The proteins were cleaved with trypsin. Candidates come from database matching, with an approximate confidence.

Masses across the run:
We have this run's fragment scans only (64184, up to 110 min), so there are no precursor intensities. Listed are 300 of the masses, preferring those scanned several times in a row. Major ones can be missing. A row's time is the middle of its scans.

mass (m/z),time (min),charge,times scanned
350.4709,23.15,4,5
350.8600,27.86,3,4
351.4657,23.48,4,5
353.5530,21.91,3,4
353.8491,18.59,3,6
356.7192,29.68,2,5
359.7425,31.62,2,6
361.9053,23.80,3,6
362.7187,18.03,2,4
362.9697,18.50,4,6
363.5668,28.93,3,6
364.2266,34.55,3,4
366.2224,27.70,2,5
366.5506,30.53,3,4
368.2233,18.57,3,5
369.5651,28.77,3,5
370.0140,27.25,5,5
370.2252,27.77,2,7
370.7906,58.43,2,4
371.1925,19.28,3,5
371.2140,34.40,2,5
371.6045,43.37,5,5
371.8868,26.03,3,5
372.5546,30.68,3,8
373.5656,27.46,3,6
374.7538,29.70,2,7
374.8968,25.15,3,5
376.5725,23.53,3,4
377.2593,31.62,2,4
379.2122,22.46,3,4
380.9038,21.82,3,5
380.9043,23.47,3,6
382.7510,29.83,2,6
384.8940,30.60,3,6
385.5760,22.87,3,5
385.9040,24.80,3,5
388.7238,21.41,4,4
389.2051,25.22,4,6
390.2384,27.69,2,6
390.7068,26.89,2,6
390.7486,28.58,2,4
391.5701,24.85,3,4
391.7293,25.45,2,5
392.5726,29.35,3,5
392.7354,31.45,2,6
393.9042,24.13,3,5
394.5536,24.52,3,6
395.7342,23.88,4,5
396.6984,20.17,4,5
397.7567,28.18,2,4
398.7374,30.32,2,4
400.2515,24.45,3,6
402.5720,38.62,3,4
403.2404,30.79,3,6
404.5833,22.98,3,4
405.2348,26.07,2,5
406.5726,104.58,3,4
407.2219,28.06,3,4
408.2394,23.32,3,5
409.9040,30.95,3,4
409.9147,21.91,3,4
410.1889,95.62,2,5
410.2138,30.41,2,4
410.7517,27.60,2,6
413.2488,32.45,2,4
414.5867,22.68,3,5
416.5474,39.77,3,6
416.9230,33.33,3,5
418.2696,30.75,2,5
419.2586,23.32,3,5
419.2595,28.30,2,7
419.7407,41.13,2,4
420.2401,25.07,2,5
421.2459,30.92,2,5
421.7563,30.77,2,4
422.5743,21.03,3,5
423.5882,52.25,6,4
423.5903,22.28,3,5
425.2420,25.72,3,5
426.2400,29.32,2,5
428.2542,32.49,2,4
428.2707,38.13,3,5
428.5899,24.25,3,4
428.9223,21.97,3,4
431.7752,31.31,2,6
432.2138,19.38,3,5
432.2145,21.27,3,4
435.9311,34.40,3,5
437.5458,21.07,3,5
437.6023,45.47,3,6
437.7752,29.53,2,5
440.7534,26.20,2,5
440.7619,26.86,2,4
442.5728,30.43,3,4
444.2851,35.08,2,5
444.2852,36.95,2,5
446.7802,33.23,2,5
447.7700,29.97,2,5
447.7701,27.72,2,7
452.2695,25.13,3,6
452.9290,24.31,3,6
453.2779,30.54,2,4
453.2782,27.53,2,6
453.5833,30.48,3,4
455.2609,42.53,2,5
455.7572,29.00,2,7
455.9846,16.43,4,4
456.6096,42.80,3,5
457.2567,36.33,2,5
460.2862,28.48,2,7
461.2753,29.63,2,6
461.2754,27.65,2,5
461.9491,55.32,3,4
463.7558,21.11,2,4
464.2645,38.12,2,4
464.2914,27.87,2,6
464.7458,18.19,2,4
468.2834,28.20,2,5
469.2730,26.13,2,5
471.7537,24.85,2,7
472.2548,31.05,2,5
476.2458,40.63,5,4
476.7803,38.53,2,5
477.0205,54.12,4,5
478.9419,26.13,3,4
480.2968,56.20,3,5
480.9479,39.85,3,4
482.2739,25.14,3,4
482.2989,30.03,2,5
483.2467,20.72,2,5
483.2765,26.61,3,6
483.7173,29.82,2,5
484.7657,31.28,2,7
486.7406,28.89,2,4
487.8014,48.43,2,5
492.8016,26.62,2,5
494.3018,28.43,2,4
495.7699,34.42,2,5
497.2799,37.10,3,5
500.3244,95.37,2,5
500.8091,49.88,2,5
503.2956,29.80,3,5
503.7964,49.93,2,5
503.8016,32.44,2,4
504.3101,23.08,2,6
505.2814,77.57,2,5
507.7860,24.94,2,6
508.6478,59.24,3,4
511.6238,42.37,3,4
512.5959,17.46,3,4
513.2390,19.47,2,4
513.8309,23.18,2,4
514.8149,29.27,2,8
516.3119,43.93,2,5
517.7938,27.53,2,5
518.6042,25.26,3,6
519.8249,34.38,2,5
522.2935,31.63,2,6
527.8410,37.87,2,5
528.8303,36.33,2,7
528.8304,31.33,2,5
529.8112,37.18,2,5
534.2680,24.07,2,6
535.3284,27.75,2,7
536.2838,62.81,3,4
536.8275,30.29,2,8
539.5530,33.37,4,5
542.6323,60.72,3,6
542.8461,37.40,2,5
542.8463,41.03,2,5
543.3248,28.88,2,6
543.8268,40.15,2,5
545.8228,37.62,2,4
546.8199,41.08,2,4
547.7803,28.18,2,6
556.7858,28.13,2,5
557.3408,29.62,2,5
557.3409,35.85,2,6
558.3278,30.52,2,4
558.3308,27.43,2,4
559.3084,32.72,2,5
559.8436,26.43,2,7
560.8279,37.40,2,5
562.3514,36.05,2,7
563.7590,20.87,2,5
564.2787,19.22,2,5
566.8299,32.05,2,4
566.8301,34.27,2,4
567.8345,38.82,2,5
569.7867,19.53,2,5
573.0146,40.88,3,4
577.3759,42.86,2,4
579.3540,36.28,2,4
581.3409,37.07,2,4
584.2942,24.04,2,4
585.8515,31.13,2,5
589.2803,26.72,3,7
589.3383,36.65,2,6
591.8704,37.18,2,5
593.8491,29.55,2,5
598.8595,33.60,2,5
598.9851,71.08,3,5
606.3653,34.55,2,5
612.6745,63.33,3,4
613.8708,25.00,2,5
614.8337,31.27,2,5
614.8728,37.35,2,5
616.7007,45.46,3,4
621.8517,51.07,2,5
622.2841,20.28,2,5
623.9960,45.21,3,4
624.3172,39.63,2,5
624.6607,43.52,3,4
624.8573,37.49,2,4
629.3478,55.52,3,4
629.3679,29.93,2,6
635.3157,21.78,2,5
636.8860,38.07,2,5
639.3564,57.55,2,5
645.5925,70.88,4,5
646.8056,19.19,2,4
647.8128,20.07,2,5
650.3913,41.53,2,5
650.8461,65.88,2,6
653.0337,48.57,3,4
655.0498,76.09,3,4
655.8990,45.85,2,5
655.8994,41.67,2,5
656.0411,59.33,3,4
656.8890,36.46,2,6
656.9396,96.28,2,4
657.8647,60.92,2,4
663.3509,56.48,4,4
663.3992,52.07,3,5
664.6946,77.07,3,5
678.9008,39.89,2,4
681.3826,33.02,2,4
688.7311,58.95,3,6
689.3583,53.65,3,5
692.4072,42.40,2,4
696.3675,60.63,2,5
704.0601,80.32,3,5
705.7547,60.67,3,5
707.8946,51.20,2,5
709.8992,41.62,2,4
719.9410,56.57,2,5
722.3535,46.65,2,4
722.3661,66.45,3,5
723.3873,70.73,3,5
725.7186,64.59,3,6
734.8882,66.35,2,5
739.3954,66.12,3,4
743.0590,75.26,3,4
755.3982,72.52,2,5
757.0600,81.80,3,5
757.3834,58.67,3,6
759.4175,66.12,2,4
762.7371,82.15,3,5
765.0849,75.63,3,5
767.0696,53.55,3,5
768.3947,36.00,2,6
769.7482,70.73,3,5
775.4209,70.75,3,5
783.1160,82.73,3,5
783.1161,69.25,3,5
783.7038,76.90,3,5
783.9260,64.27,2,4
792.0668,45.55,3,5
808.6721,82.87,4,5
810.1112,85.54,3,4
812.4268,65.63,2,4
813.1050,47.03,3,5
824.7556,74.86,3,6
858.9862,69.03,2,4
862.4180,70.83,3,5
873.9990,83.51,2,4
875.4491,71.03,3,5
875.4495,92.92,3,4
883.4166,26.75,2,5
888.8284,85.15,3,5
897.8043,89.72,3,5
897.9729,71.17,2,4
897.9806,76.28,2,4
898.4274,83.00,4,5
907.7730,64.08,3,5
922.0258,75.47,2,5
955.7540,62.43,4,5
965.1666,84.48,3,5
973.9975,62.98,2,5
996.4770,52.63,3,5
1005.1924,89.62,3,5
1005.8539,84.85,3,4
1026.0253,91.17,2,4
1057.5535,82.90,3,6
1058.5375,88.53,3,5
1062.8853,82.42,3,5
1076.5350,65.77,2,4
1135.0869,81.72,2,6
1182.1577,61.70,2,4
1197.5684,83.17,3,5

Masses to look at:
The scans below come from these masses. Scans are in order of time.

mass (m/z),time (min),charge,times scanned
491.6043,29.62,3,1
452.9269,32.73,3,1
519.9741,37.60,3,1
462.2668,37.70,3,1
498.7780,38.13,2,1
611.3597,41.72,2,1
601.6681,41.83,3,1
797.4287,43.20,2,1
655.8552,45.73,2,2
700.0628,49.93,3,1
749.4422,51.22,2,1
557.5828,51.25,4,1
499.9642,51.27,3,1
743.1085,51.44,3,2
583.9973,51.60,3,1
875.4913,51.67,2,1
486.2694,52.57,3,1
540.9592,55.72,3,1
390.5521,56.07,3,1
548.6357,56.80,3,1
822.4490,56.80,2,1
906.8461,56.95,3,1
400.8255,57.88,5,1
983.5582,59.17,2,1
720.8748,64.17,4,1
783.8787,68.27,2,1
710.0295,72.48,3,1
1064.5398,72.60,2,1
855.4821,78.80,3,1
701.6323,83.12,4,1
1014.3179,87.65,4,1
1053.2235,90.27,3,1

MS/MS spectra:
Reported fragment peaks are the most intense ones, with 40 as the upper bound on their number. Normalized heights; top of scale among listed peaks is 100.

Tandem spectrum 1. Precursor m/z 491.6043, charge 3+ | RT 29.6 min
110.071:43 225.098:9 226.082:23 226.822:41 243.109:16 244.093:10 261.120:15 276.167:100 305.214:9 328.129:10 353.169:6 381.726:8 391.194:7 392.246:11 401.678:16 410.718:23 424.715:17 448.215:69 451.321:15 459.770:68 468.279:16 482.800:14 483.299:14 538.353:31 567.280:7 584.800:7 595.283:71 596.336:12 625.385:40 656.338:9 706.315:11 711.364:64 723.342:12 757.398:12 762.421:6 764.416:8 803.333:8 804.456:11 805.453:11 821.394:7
Assignments: b3 711.364, immonium H 110.071, y3 625.385, y2 538.353, b4^2 424.715, b1 468.279, y1 451.321, b2 596.336, intact tag 305.214, y4^2 381.726
First choice: [+304.2071]-YQDHSSK[+304.2071]
Posterior probability: 99%
Not ruled out: n/a

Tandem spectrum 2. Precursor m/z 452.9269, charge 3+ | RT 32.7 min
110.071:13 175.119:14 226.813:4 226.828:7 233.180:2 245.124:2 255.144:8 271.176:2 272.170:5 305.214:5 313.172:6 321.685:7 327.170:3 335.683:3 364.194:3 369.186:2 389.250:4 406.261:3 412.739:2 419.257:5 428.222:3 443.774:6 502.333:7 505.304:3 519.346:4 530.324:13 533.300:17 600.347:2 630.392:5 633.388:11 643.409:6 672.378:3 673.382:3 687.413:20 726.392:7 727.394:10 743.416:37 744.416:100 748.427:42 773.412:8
Assignments: y6 687.413, b2 533.300, y1 175.119, immonium H 110.071, y4 502.333, intact tag 305.214, b1 419.257, y5 630.392, y3 389.250, a2 505.304, b5^2 428.222, b4^2 364.194, b3^2 335.683, b3-17^2 327.170, y7^2 412.739, y2-17 271.176
First choice: [+304.2071]-NNHGQITIR
Posterior probability: 99%
Not ruled out: n/a

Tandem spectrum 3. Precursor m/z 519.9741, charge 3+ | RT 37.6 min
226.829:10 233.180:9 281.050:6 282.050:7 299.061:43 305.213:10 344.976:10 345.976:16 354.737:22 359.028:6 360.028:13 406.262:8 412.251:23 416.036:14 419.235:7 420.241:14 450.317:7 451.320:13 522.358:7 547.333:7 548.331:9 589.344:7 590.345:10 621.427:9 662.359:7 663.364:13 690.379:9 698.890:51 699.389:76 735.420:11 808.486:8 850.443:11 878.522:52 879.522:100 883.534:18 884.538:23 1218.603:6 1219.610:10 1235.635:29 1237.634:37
Assignments: y4^2 412.251, y3^2 354.737, b5 850.443, b4 735.420, intact tag 305.213, b1 406.262
First choice: [+304.2071]-TITDDTK[+304.2071]R
Posterior probability: 90%
Not ruled out: n/a

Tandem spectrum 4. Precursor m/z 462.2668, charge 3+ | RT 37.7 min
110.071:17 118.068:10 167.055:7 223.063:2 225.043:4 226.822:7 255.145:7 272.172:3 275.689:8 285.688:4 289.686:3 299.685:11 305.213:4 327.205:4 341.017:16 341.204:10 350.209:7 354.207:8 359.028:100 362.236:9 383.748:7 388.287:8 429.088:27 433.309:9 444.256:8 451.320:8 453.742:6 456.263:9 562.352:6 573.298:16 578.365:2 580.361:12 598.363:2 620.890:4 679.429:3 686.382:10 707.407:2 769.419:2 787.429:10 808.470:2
Assignments: immonium H 110.071, y5 573.298, b3^2 299.685, b4-18^2 341.204, y6 686.382, y7 787.429, p-18^3 456.263, b1 362.236, a2 433.309, y4 444.256, b4^2 350.209, y2-17 255.145, y8-18^2 453.742, intact tag 305.213, y2 272.172, y7-18 769.419, b3 598.363
First choice: [+304.2071]-GVHTLEATPR
Posterior probability: 99%
Not ruled out: n/a

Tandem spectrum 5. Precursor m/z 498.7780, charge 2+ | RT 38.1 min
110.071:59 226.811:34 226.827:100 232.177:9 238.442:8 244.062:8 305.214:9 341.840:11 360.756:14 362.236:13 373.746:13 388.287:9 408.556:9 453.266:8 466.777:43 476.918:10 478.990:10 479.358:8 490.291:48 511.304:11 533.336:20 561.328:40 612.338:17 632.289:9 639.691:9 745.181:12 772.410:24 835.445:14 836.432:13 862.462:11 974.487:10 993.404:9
Assignments: nothing assigned
First choice: no peptide assigned

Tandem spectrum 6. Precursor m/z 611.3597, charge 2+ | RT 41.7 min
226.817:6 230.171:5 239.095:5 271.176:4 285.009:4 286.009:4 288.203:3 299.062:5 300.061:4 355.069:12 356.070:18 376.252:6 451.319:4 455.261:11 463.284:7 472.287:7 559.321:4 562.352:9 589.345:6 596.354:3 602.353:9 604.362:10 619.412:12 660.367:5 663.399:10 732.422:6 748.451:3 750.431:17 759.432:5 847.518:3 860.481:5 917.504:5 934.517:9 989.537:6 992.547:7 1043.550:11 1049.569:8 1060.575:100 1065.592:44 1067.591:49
Assignments: b5 750.431, y4-17 455.261, b4 663.399, p-18^2 602.353, b3 562.352, b7 934.517, b2 463.284, y4 472.287, b5-18 732.422, y6 660.367, y7 759.432, y8 860.481, y2-17 271.176, y5 559.321, y2 288.203
First choice: [+304.2071]-GTVTSPSLR
Posterior probability: 99%
Not ruled out: n/a

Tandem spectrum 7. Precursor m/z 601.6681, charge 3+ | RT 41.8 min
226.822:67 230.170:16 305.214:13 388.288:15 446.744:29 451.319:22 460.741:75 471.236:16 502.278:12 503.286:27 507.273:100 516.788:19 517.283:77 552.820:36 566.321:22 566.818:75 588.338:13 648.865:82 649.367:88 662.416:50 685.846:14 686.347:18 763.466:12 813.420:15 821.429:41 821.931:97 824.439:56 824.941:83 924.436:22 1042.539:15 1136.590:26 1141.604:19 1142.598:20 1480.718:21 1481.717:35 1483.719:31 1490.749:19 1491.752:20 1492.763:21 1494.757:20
Assignments: b2 507.273, y8^2 isotope 649.367, y8^2 648.865, y3 662.416, y1 451.319, b5-17 924.436, b5^2 471.236, intact tag 305.214, y4 763.466
First choice: [+304.2071]-SDYRDVTPNK[+304.2071]
Posterior probability: 99%
Not ruled out: n/a

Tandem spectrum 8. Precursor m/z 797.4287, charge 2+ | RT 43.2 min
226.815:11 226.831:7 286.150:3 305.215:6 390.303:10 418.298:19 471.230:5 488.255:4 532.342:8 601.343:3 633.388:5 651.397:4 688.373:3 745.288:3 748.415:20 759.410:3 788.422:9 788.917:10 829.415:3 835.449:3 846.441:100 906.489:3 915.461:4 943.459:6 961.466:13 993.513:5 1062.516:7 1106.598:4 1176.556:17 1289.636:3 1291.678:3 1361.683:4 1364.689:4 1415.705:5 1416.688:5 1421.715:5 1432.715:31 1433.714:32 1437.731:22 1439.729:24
Assignments: y8 846.441, b4 748.415, b1 418.298, y11 1176.556, y9 961.466, p-17^2 788.917, a1 390.303, p-18^2 788.422, b2 532.342, y10 1062.516, y9-18 943.459, intact tag 305.215, b3 633.388, b7 993.513, y4-17 471.230, b8 1106.598, y4 488.255, b6 906.489, y7 759.410, b10 1291.678, y6 688.373, y5 601.343, y2-17 286.150, b5 835.449, y8-17 829.415
First choice: [+304.2071]-INTN[+0.9840]SASLNAQR
Posterior probability: 99%
Not ruled out: n/a

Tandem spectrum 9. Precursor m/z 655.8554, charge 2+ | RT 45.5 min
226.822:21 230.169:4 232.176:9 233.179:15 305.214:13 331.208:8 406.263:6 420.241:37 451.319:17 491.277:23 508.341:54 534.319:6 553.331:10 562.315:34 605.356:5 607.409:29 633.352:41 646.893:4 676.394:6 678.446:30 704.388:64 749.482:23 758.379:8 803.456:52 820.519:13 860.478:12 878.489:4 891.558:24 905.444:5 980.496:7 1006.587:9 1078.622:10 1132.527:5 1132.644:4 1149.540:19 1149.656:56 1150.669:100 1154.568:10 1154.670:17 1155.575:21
Assignments: intact tag 305.214, b2 553.331, y7 758.379, y3 331.208, b6 980.496, b1 406.263, y8 905.444
First choice: [+304.2071]-TFPNSEVGR
Posterior probability: 90%
Not ruled out: n/a
Likely co-fragmented peptide: [+304.2071]-DAAAAVGK[+304.2071], charge 2, m/z 655.90; its peaks: y1 451.319, b2 491.277, y2 508.341, b3 562.315, y3 607.409, b4 633.352, y4 678.446, b5 704.388, y5 749.482, b6 803.456, y6 820.519, b7 860.478, y7 891.558

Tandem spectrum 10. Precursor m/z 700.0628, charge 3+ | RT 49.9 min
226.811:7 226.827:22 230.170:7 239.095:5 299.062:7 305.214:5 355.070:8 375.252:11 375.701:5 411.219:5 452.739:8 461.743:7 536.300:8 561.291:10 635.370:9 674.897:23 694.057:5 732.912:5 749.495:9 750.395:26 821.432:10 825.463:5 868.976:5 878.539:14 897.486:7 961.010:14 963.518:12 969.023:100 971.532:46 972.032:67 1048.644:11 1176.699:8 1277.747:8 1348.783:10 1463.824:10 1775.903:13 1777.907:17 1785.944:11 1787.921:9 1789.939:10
Assignments: b5 750.395, y10^2 674.897, y5 878.539, y4^2 375.252, y7 1048.644, y10 1348.783, b6 821.432, y11 1463.824, y4 749.495, b4 635.370, y9 1277.747, y8 1176.699, b3 536.300, intact tag 305.214, y14^2 868.976, y13^2 825.463, p-18^3 694.057
First choice: [+304.2071]-GSSVDATQAVEAAK[+304.2071]R
Posterior probability: 99%
Not ruled out: n/a

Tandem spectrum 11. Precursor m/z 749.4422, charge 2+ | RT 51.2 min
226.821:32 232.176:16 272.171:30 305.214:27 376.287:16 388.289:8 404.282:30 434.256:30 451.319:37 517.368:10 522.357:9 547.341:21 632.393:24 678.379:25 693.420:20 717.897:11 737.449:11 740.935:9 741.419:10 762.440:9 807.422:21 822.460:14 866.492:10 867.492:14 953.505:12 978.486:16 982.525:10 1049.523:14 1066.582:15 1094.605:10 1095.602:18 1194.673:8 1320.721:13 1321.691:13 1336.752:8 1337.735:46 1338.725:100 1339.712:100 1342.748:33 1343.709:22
Assignments: y1 451.319, b1 404.282, intact tag 305.214, b3 632.393, a1 376.287, y4 737.449, y7 1094.605, b2 517.368, y5 866.492, p-17^2 740.935
First choice: [+304.2071]-VLDEGTQK[+304.2071]
Posterior probability: 99%
Not ruled out: n/a
Likely co-fragmented peptide: [+304.2071]-ELMEGNAK[+304.2071], charge 2, m/z 750.42; its peaks: y2 522.357, b2 547.341, b3 678.379, y4 693.420, b4 807.422, y5 822.460, y6 953.505, b6 978.486, b7 1049.523

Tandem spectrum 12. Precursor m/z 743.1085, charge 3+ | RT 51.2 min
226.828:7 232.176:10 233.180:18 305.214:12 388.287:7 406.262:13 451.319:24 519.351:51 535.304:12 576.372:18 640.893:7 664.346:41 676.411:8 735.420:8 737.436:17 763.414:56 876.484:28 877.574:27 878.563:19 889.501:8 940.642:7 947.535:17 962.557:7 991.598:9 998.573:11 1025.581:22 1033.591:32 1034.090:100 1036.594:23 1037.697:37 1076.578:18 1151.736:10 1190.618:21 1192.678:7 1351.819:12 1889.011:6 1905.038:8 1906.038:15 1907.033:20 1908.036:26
Assignments: b4 763.414, y4^2 519.351, b3 664.346, y4 1037.697, y1 451.319, b8 1190.618, y5^2 576.372, b7 1076.578, b6 947.535, p-17^3 737.436, b1 406.262, intact tag 305.214, y7 1351.819, b2 535.304, y5 1151.736, y7^2 676.411, a4 735.420, y6^2 640.893, y3 940.642
First choice: [+304.2071]-TEEVIAENPGK[+304.2071]K[+304.2071]
Posterior probability: 99%
Not ruled out: n/a

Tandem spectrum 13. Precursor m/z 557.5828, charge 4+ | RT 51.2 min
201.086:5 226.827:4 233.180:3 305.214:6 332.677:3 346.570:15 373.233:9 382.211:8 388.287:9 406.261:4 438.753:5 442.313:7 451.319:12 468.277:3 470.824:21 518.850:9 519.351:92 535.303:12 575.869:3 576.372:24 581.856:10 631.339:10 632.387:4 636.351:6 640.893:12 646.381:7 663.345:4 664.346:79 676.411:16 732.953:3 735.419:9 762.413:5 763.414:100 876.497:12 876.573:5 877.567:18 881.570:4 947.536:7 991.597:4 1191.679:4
Same neutral mass as scan 12, at another charge and at about the same time. Recurring here: that scan's b3, b4, b6, y1, y4^2, y5^2, y6^2 and y7^2.
Assignments: b4 763.414, y4^2 519.351, b3 664.346, y5^2 576.372, y3^2 470.824, y7^2 676.411, y4^3 346.570, b2 535.303, y6^2 640.893, b5 876.497, y1 451.319, a4 735.419, y2^2 442.313, b6 947.536, intact tag 305.214, a3 636.351, internal-AE 201.086, b1 406.261, y8^2 732.953
First choice: [+304.2071]-TEEVIAENPGK[+304.2071]K[+304.2071]
Posterior probability: 99%
Not ruled out: n/a

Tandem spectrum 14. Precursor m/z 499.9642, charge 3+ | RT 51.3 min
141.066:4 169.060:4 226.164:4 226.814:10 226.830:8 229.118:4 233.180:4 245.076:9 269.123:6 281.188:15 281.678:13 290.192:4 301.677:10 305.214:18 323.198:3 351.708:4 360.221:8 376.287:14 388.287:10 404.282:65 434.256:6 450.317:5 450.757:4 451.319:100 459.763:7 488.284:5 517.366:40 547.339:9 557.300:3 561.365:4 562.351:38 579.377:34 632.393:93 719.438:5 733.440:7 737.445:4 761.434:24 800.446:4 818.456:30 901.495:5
The same neutral mass as scan 11, at another charge and at about the same time. Recurring here: that scan's b1, b2, b3, y1 and y4.
Assignments: y1 451.319, b3 632.393, b1 404.282, b2 517.366, y2-17 562.351, y2 579.377, b5 818.456, b4 761.434, intact tag 305.214, a1 376.287, y2-17^2 281.678, internal-DE 245.076, y4-18^2 360.221, a4 733.440, b6-18 901.495, y4-18 719.438, internal-LD 229.118, y1^2 226.164, y4 737.445, b5-18 800.446, y2-18 561.365, y2^2 290.192
First choice: [+304.2071]-VLDEGTQK[+304.2071]
Posterior probability: 99%
Not ruled out: n/a

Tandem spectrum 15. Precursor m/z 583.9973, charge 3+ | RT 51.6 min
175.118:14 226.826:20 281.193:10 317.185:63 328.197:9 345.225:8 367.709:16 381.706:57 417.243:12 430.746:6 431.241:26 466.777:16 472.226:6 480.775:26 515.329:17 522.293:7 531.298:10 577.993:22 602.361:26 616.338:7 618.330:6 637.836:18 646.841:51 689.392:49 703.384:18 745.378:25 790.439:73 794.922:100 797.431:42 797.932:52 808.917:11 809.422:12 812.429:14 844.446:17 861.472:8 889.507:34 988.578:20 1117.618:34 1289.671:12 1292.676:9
Assignments: y8 790.439, b3^2 317.185, b4^2 381.706, b10^2 646.841, y7 689.392, y11 1117.618, y9 889.507, y6 602.361, b5^2 431.241, b6^2 480.775, b4-17 745.378, p-18^3 577.993, y10 988.578, b10-18^2 637.836, b11^2 703.384, y5 515.329, b5-17 844.446, y1 175.118, y13 1289.671, b7^2 531.298, b10 1292.676, y3-17 328.197, y3 345.225, b5 861.472, b3-17 616.338, b7-18^2 522.293, b9^2 618.330
First choice: [+304.2071]-RGDEVVTSSGILGR
Posterior probability: 99%
Not ruled out: n/a

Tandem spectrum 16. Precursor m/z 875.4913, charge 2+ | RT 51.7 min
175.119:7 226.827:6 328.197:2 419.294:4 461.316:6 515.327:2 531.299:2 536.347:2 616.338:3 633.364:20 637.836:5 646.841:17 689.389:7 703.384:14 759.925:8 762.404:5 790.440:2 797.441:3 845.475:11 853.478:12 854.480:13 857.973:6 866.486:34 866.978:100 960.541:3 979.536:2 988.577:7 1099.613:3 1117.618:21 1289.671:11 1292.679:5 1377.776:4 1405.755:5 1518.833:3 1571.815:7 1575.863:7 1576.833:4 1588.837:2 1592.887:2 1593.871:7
The same neutral mass as scan 15, at another charge and at about the same time. Shared peaks include scan 15's b11^2, y1, y5, y7, y8, y10, y11 and y13.
Assignments: p-17^2 866.978, p-18^2 866.486, y11 1117.618, b3 633.364, b10^2 646.841, b11^2 703.384, y13 1289.671, b12^2 759.925, y10 988.577, y1 175.119, b13 1575.863, y7 689.389, b1 461.316, b10 1292.679, b4 762.404, b10-18^2 637.836, b11 1405.755, y11-18 1099.613, b3-17 616.338, b6 960.541, b12 1518.833, y3-17 328.197, y8 790.440, y5 515.327, b7^2 531.299
First choice: [+304.2071]-RGDEVVTSSGILGR
Posterior probability: 99%
Not ruled out: n/a

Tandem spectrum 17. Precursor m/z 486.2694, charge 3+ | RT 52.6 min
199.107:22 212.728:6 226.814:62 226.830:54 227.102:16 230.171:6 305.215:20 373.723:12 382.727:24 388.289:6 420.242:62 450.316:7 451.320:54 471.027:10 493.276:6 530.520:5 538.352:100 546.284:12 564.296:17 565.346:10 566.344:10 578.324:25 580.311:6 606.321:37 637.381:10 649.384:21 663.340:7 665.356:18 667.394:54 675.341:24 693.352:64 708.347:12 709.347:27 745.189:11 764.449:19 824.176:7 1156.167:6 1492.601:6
Assignments: y2 538.352, b3 693.352, b1 420.242, y3 667.394, y1 451.320, b2 606.321, a2 578.324, y4^2 382.727, b3-18 675.341, internal-PE-28 199.107, y3-18 649.384, intact tag 305.215, y4 764.449, a3 665.356, internal-PE 227.102, y4-18^2 373.723
First choice: [+304.2071]-DWSPESK[+304.2071]
Posterior probability: 99%
Not ruled out: n/a

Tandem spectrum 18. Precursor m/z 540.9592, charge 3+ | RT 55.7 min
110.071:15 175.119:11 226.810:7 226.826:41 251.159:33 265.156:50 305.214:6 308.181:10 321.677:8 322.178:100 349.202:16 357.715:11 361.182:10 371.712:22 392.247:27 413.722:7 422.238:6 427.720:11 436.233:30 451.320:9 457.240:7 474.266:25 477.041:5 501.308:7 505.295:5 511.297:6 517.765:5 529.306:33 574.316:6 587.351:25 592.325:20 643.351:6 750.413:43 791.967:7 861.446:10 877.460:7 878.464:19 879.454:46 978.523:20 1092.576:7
Assignments: b3^2 322.178, b2^2 265.156, y7 879.454, y6 750.413, b2 529.306, b5^2 436.233, b1 392.247, y5 587.351, y4 474.266, b4^2 371.712, y8 978.523, immonium H 110.071, b5-17^2 427.720, y1 175.119, y7-18 861.446, y3 361.182, y9 1092.576, y4-17 457.240, a2 501.308, b2-18 511.297, b3 643.351, intact tag 305.214, b6^2 517.765
First choice: [+304.2071]-SHNVEYLLGER
Posterior probability: 99%
Not ruled out: n/a

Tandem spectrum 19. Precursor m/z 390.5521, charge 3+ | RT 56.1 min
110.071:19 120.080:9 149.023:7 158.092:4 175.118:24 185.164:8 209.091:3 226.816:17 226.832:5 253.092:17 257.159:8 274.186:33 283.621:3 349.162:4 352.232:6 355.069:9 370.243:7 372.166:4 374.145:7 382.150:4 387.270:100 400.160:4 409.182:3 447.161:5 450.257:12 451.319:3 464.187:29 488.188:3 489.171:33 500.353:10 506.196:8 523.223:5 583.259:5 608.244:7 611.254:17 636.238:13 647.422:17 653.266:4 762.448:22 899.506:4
Assignments: y3 387.270, y2 274.186, y1 175.118, y6 762.448, immonium H 110.071, y5 647.422, internal-HD 253.092, y7^2 450.257, y4 500.353, immonium F 120.080, b5-17 506.196, y2-17 257.159, y3-17 370.243, b5 523.223, y7 899.506, b6-17 653.266, y1-17 158.092, internal-HDF 400.160, internal-GVHD 409.182
First choice: NGVHDFILVR
Posterior probability: 99%
Not ruled out: n/a

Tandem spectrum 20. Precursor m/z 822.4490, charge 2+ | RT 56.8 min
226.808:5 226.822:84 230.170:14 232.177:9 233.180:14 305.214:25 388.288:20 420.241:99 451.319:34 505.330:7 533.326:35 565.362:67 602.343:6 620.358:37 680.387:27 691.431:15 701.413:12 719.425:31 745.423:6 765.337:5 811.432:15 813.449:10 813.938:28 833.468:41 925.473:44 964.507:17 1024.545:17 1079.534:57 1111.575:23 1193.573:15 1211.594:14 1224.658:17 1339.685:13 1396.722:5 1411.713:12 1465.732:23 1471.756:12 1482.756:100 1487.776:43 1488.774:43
Assignments: b1 420.241, y2 565.362, b7 1079.534, y5 925.473, b5 833.468, b3 620.358, b2 533.326, y1 451.319, b4 719.425, p-17^2 813.938, y3 680.387, intact tag 305.214, y7 1111.575, y6 1024.545, y8 1224.658, b6 964.507, a4 691.431, y4 811.432, b8 1193.573, b4-18 701.413, p-18^2 813.449, a2 505.330, b3-18 602.343
First choice: [+304.2071]-DISVNMDNK[+304.2071]
Posterior probability: 99%
Not ruled out: n/a

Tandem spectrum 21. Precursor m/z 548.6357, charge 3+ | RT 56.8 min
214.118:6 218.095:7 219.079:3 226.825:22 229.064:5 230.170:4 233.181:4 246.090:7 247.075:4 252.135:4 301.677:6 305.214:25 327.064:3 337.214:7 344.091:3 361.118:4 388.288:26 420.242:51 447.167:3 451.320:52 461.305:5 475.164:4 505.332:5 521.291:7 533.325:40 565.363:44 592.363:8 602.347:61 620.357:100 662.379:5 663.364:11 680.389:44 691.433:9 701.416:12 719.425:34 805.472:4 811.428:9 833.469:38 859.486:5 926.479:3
Same neutral mass as scan 20, at another charge and at about the same time. Recurring here: that scan's b2, b3, b4, b5, y1, y2, y3 and y4.
Assignments: b3 620.357, b3-18 602.347, y1 451.320, b1 420.242, y2 565.363, y3 680.389, b2 533.325, b5 833.469, b4 719.425, intact tag 305.214, b4-18 701.416, y3-17 663.364, a4 691.433, y4 811.428, a3 592.363, internal-NM-28 218.095, internal-NM 246.090, internal-VN 214.118, y3-18 662.379, a2 505.332, internal-MD 247.075, a5 805.472, internal-NMDN 475.164, internal-NMD 361.118, internal-MD-28 219.079
First choice: [+304.2071]-DISVNMDNK[+304.2071]
Posterior probability: 99%
Not ruled out: n/a

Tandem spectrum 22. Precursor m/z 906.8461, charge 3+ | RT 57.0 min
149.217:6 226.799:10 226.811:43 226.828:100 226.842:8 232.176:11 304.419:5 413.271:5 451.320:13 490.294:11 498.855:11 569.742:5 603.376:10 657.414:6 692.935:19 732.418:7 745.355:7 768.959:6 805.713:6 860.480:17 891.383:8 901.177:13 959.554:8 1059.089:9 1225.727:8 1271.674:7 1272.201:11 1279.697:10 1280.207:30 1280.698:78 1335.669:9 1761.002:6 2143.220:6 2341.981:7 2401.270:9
Assignments: nothing assigned
First choice: unassigned

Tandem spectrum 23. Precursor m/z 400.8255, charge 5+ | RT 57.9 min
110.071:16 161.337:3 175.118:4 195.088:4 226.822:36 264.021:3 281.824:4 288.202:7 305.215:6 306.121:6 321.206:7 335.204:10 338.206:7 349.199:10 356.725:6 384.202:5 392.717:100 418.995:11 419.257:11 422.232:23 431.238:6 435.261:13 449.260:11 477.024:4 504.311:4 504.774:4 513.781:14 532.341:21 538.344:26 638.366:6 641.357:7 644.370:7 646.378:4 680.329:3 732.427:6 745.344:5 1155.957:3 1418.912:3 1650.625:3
Assignments: b4^2 392.717, y4 538.344, y7-18^2 422.232, b2 532.341, immonium H 110.071, b6^2 513.781, b5^2 449.260, b1 419.257, b3^2 335.204, y2 288.202, y5^2 338.206, y6 732.427, intact tag 305.215, y7^2 431.238, b4-17^2 384.202, y1 175.118, internal-GH 195.088, b6-18^2 504.774
First choice: [+304.2071]-NLHDIELEGHHLIR
Posterior probability: 99%
Not ruled out: n/a

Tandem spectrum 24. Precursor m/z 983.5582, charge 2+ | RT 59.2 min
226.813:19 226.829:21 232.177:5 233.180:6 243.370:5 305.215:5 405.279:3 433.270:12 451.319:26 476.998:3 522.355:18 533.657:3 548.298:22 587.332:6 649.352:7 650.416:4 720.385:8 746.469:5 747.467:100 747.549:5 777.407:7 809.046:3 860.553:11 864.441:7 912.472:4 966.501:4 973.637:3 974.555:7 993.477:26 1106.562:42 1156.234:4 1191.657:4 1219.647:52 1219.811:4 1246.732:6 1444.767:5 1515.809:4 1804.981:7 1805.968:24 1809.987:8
Assignments: y4 747.467, b9 1219.647, b8 1106.562, y1 451.319, b7 993.477, b2 548.298, y2 522.355, b1 433.270, y5 860.553, b4 720.385, b5 777.407, b6 864.441, b3 649.352, p-18^2 974.555, y9 1246.732, intact tag 305.215, b11 1444.767, a9 1191.657, y3 650.416, b12 1515.809, y6 973.637, a1 405.279
First choice: [+304.2071]-QDTAGSELLPQAK[+304.2071]
Posterior probability: 99%
Not ruled out: n/a

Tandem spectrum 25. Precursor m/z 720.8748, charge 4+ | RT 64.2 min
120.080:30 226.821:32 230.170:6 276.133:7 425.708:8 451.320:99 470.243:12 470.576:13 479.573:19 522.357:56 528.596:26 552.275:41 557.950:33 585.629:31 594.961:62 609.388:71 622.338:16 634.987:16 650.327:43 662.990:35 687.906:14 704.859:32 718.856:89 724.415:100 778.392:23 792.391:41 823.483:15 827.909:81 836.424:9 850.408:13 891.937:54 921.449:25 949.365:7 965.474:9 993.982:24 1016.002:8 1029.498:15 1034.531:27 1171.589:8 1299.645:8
Assignments: y4 724.415, y1 451.320, b10^2 718.856, b12^2 827.909, y3 609.388, b13^3 594.961, y2 522.357, b13^2 891.937, b9^2 650.327, b11^2 792.391, b12^3 552.275, b15^3 662.990, immonium F 120.080, b7 1034.531, b11^3 528.596, b6 921.449, b15^2 993.982, b10^3 479.573, b16^2 1029.498, y5 823.483, b5 850.408, b14^2 965.474, b8 1171.589, b9 1299.645, internal-QF 276.133
First choice: [+304.2071]-SVDDEALHQHFAQFGAVDSAK[+304.2071]
Posterior probability: 99%
Not ruled out: n/a

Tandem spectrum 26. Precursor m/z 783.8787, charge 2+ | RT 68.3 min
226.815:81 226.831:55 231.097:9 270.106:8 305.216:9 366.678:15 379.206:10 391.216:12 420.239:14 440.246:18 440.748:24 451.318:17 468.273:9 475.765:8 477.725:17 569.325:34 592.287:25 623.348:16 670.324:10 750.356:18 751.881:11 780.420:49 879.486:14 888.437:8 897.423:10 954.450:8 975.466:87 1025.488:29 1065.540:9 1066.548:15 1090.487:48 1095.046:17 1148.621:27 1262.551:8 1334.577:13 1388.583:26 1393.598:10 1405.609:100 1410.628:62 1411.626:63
Assignments: y9 975.466, y10 1090.487, b8 1025.488, b3 592.287, b5 750.356, y3 379.206, y6 670.324, b6 897.423, intact tag 305.216, y8 888.437, b7 954.450
First choice: [+304.2071]-GDDSAFGAYFGR
Posterior probability: 99%
Not ruled out: n/a

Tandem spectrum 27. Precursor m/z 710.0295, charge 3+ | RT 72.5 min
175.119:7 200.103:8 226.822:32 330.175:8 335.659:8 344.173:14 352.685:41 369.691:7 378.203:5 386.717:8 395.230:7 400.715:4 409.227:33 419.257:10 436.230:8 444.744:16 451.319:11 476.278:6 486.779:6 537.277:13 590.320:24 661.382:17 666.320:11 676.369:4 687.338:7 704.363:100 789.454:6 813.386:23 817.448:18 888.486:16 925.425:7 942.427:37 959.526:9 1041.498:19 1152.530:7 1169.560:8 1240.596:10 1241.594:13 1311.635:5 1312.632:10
Assignments: b4 704.363, y7 942.427, b3 590.320, y6 813.386, y8 1041.498, b5 817.448, b6 888.486, y4 537.277, y10 isotope 1241.594, y5 666.320, y10 1240.596, b1 419.257, b7 959.526, y9 1169.560, y3 436.230, internal-AQ 200.103, y1 175.119, b4-17 687.338, y9-17 1152.530, a5 789.454, b2 476.278, y11 1311.635, a4 676.369
First choice: [+304.2071]-NGNNLAAQVEFETFNR
Posterior probability: 99%
Not ruled out: n/a

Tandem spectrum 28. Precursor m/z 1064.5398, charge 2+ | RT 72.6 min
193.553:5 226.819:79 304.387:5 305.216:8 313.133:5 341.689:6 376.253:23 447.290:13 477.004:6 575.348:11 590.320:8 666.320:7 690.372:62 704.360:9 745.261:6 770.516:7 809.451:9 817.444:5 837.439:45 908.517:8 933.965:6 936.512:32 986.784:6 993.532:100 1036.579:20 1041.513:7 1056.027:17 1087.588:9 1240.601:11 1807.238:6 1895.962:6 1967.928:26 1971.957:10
The same neutral mass as scan 27, at another charge and at about the same time. The peaks in common include scan 27's b3, b4, b5, y5, y8 and y10.
Assignments: p-17^2 1056.027, y10 1240.601, b4 704.360, b8 1087.588, b3 590.320, intact tag 305.216, y5 666.320, y8 1041.513, b5 817.444
First choice: [+304.2071]-NGNNLAAQVEFETFNR
Posterior probability: 90%
Not ruled out: n/a

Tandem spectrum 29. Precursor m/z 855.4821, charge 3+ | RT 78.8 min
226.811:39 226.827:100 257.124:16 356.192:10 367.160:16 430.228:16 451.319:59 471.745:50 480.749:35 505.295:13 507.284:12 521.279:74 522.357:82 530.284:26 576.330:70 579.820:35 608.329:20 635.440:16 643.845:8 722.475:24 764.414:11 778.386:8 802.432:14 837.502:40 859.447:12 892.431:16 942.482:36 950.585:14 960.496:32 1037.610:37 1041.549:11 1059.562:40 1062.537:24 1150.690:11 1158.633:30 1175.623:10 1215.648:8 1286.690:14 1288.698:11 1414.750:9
Assignments: y2 522.357, b3 576.330, y1 451.319, y5 837.502, b8 1059.562, y7 1037.610, b7-18 942.482, b7 960.496, b9 1158.633, y4 722.475, internal-GAQ 257.124, y3 635.440, b5 802.432, y6 950.585, b11 1286.690, b2 505.295, b6 859.447, b8-18 1041.549, y8 1150.690, internal-VGAQ 356.192, b12 1414.750, b10 1215.648
First choice: [+304.2071]-Q[+0.9840]AAPEGTVVGAQISIDSLAK[+304.2071]
Posterior probability: 98%
Not ruled out: n/a

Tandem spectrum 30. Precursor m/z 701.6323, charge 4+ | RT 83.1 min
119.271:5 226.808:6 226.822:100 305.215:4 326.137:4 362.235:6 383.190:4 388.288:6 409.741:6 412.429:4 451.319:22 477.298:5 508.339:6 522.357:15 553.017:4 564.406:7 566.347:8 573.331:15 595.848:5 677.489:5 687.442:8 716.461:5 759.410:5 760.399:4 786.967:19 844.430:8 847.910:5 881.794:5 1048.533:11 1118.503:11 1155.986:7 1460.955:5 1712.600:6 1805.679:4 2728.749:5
Assignments: y1 451.319, y9^2 786.967, y2 522.357, b3 573.331, b7 1118.503, b1 362.235, b4 759.410, intact tag 305.215
First choice: [+304.2071]-GPNWEDDLGGEFDK[+304.2071]LAK[+304.2071]
Posterior probability: 90%
Not ruled out: n/a

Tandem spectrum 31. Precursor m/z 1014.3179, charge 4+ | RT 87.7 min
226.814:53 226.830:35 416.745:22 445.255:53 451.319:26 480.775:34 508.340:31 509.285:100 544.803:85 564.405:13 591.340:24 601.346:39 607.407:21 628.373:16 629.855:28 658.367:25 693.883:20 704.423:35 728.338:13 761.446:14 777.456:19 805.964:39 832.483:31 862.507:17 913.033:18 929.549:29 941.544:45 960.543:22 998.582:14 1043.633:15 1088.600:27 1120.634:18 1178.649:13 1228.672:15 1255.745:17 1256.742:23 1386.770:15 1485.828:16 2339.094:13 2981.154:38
Assignments: y18^2 941.544, y15^2 805.964, b4 704.423, y2 508.340, b6 832.483, y6 929.549, b10 1088.600, y1 451.319, b3 591.340, y10 isotope 1256.742, b8 960.543, y3 607.407, y14^2 777.456, y17^2 913.033, y22^2 1120.634, y10 1255.745, y16^2 862.507, y10^2 628.373, b15 1485.828, b14 1386.770, y24^2 1228.672, b5 761.446
First choice: [+304.2071]-NTAIGAGAGALGGAVLTDGSTLGTLGGAAVGGVIGHQVGK[+304.2071]
Posterior probability: 99%
Not ruled out: n/a

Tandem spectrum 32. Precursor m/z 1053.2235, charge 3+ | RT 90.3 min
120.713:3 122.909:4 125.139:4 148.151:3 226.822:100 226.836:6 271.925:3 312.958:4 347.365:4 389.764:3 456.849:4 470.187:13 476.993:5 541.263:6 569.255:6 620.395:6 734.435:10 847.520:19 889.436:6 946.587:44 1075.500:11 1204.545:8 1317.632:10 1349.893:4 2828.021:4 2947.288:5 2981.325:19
Assignments: b6 946.587, b5 847.520, internal-PENE 470.187, y10 1075.500, b4 734.435, y12 1317.632, y11 1204.545, b3 620.395, y8 889.436, internal-PENEV 569.255
First choice: [+304.2071]-TTINLVPENEVLNVLEGEDAETNALR
Posterior probability: 90%
Not ruled out: n/a

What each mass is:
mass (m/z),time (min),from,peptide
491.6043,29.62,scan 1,[+304.2071]-YQDHSSK[+304.2071]
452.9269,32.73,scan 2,[+304.2071]-NNHGQITIR
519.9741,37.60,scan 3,[+304.2071]-TITDDTK[+304.2071]R
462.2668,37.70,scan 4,[+304.2071]-GVHTLEATPR
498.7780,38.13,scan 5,unassigned
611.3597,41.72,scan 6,[+304.2071]-GTVTSPSLR
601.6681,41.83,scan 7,[+304.2071]-SDYRDVTPNK[+304.2071]
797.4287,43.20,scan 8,[+304.2071]-INTN[+0.9840]SASLNAQR
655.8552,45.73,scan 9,[+304.2071]-TFPNSEVGR
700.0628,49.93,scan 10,[+304.2071]-GSSVDATQAVEAAK[+304.2071]R
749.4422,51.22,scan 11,[+304.2071]-VLDEGTQK[+304.2071]
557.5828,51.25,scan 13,[+304.2071]-TEEVIAENPGK[+304.2071]K[+304.2071]
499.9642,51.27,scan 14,[+304.2071]-VLDEGTQK[+304.2071]
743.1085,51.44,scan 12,[+304.2071]-TEEVIAENPGK[+304.2071]K[+304.2071]
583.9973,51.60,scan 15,[+304.2071]-RGDEVVTSSGILGR
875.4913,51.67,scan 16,[+304.2071]-RGDEVVTSSGILGR
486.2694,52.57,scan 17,[+304.2071]-DWSPESK[+304.2071]
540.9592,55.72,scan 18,[+304.2071]-SHNVEYLLGER
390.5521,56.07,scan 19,NGVHDFILVR
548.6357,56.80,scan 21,[+304.2071]-DISVNMDNK[+304.2071]
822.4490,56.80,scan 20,[+304.2071]-DISVNMDNK[+304.2071]
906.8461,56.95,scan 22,unassigned
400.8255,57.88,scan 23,[+304.2071]-NLHDIELEGHHLIR
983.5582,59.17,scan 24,[+304.2071]-QDTAGSELLPQAK[+304.2071]
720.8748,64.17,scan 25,[+304.2071]-SVDDEALHQHFAQFGAVDSAK[+304.2071]
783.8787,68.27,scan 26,[+304.2071]-GDDSAFGAYFGR
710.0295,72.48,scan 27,[+304.2071]-NGNNLAAQVEFETFNR
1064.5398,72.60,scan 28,[+304.2071]-NGNNLAAQVEFETFNR
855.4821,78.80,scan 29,[+304.2071]-Q[+0.9840]AAPEGTVVGAQISIDSLAK[+304.2071]
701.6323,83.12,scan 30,[+304.2071]-GPNWEDDLGGEFDK[+304.2071]LAK[+304.2071]
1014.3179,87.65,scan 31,[+304.2071]-NTAIGAGAGALGGAVLTDGSTLGTLGGAAVGGVIGHQVGK[+304.2071]
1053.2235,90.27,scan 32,[+304.2071]-TTINLVPENEVLNVLEGEDAETNALR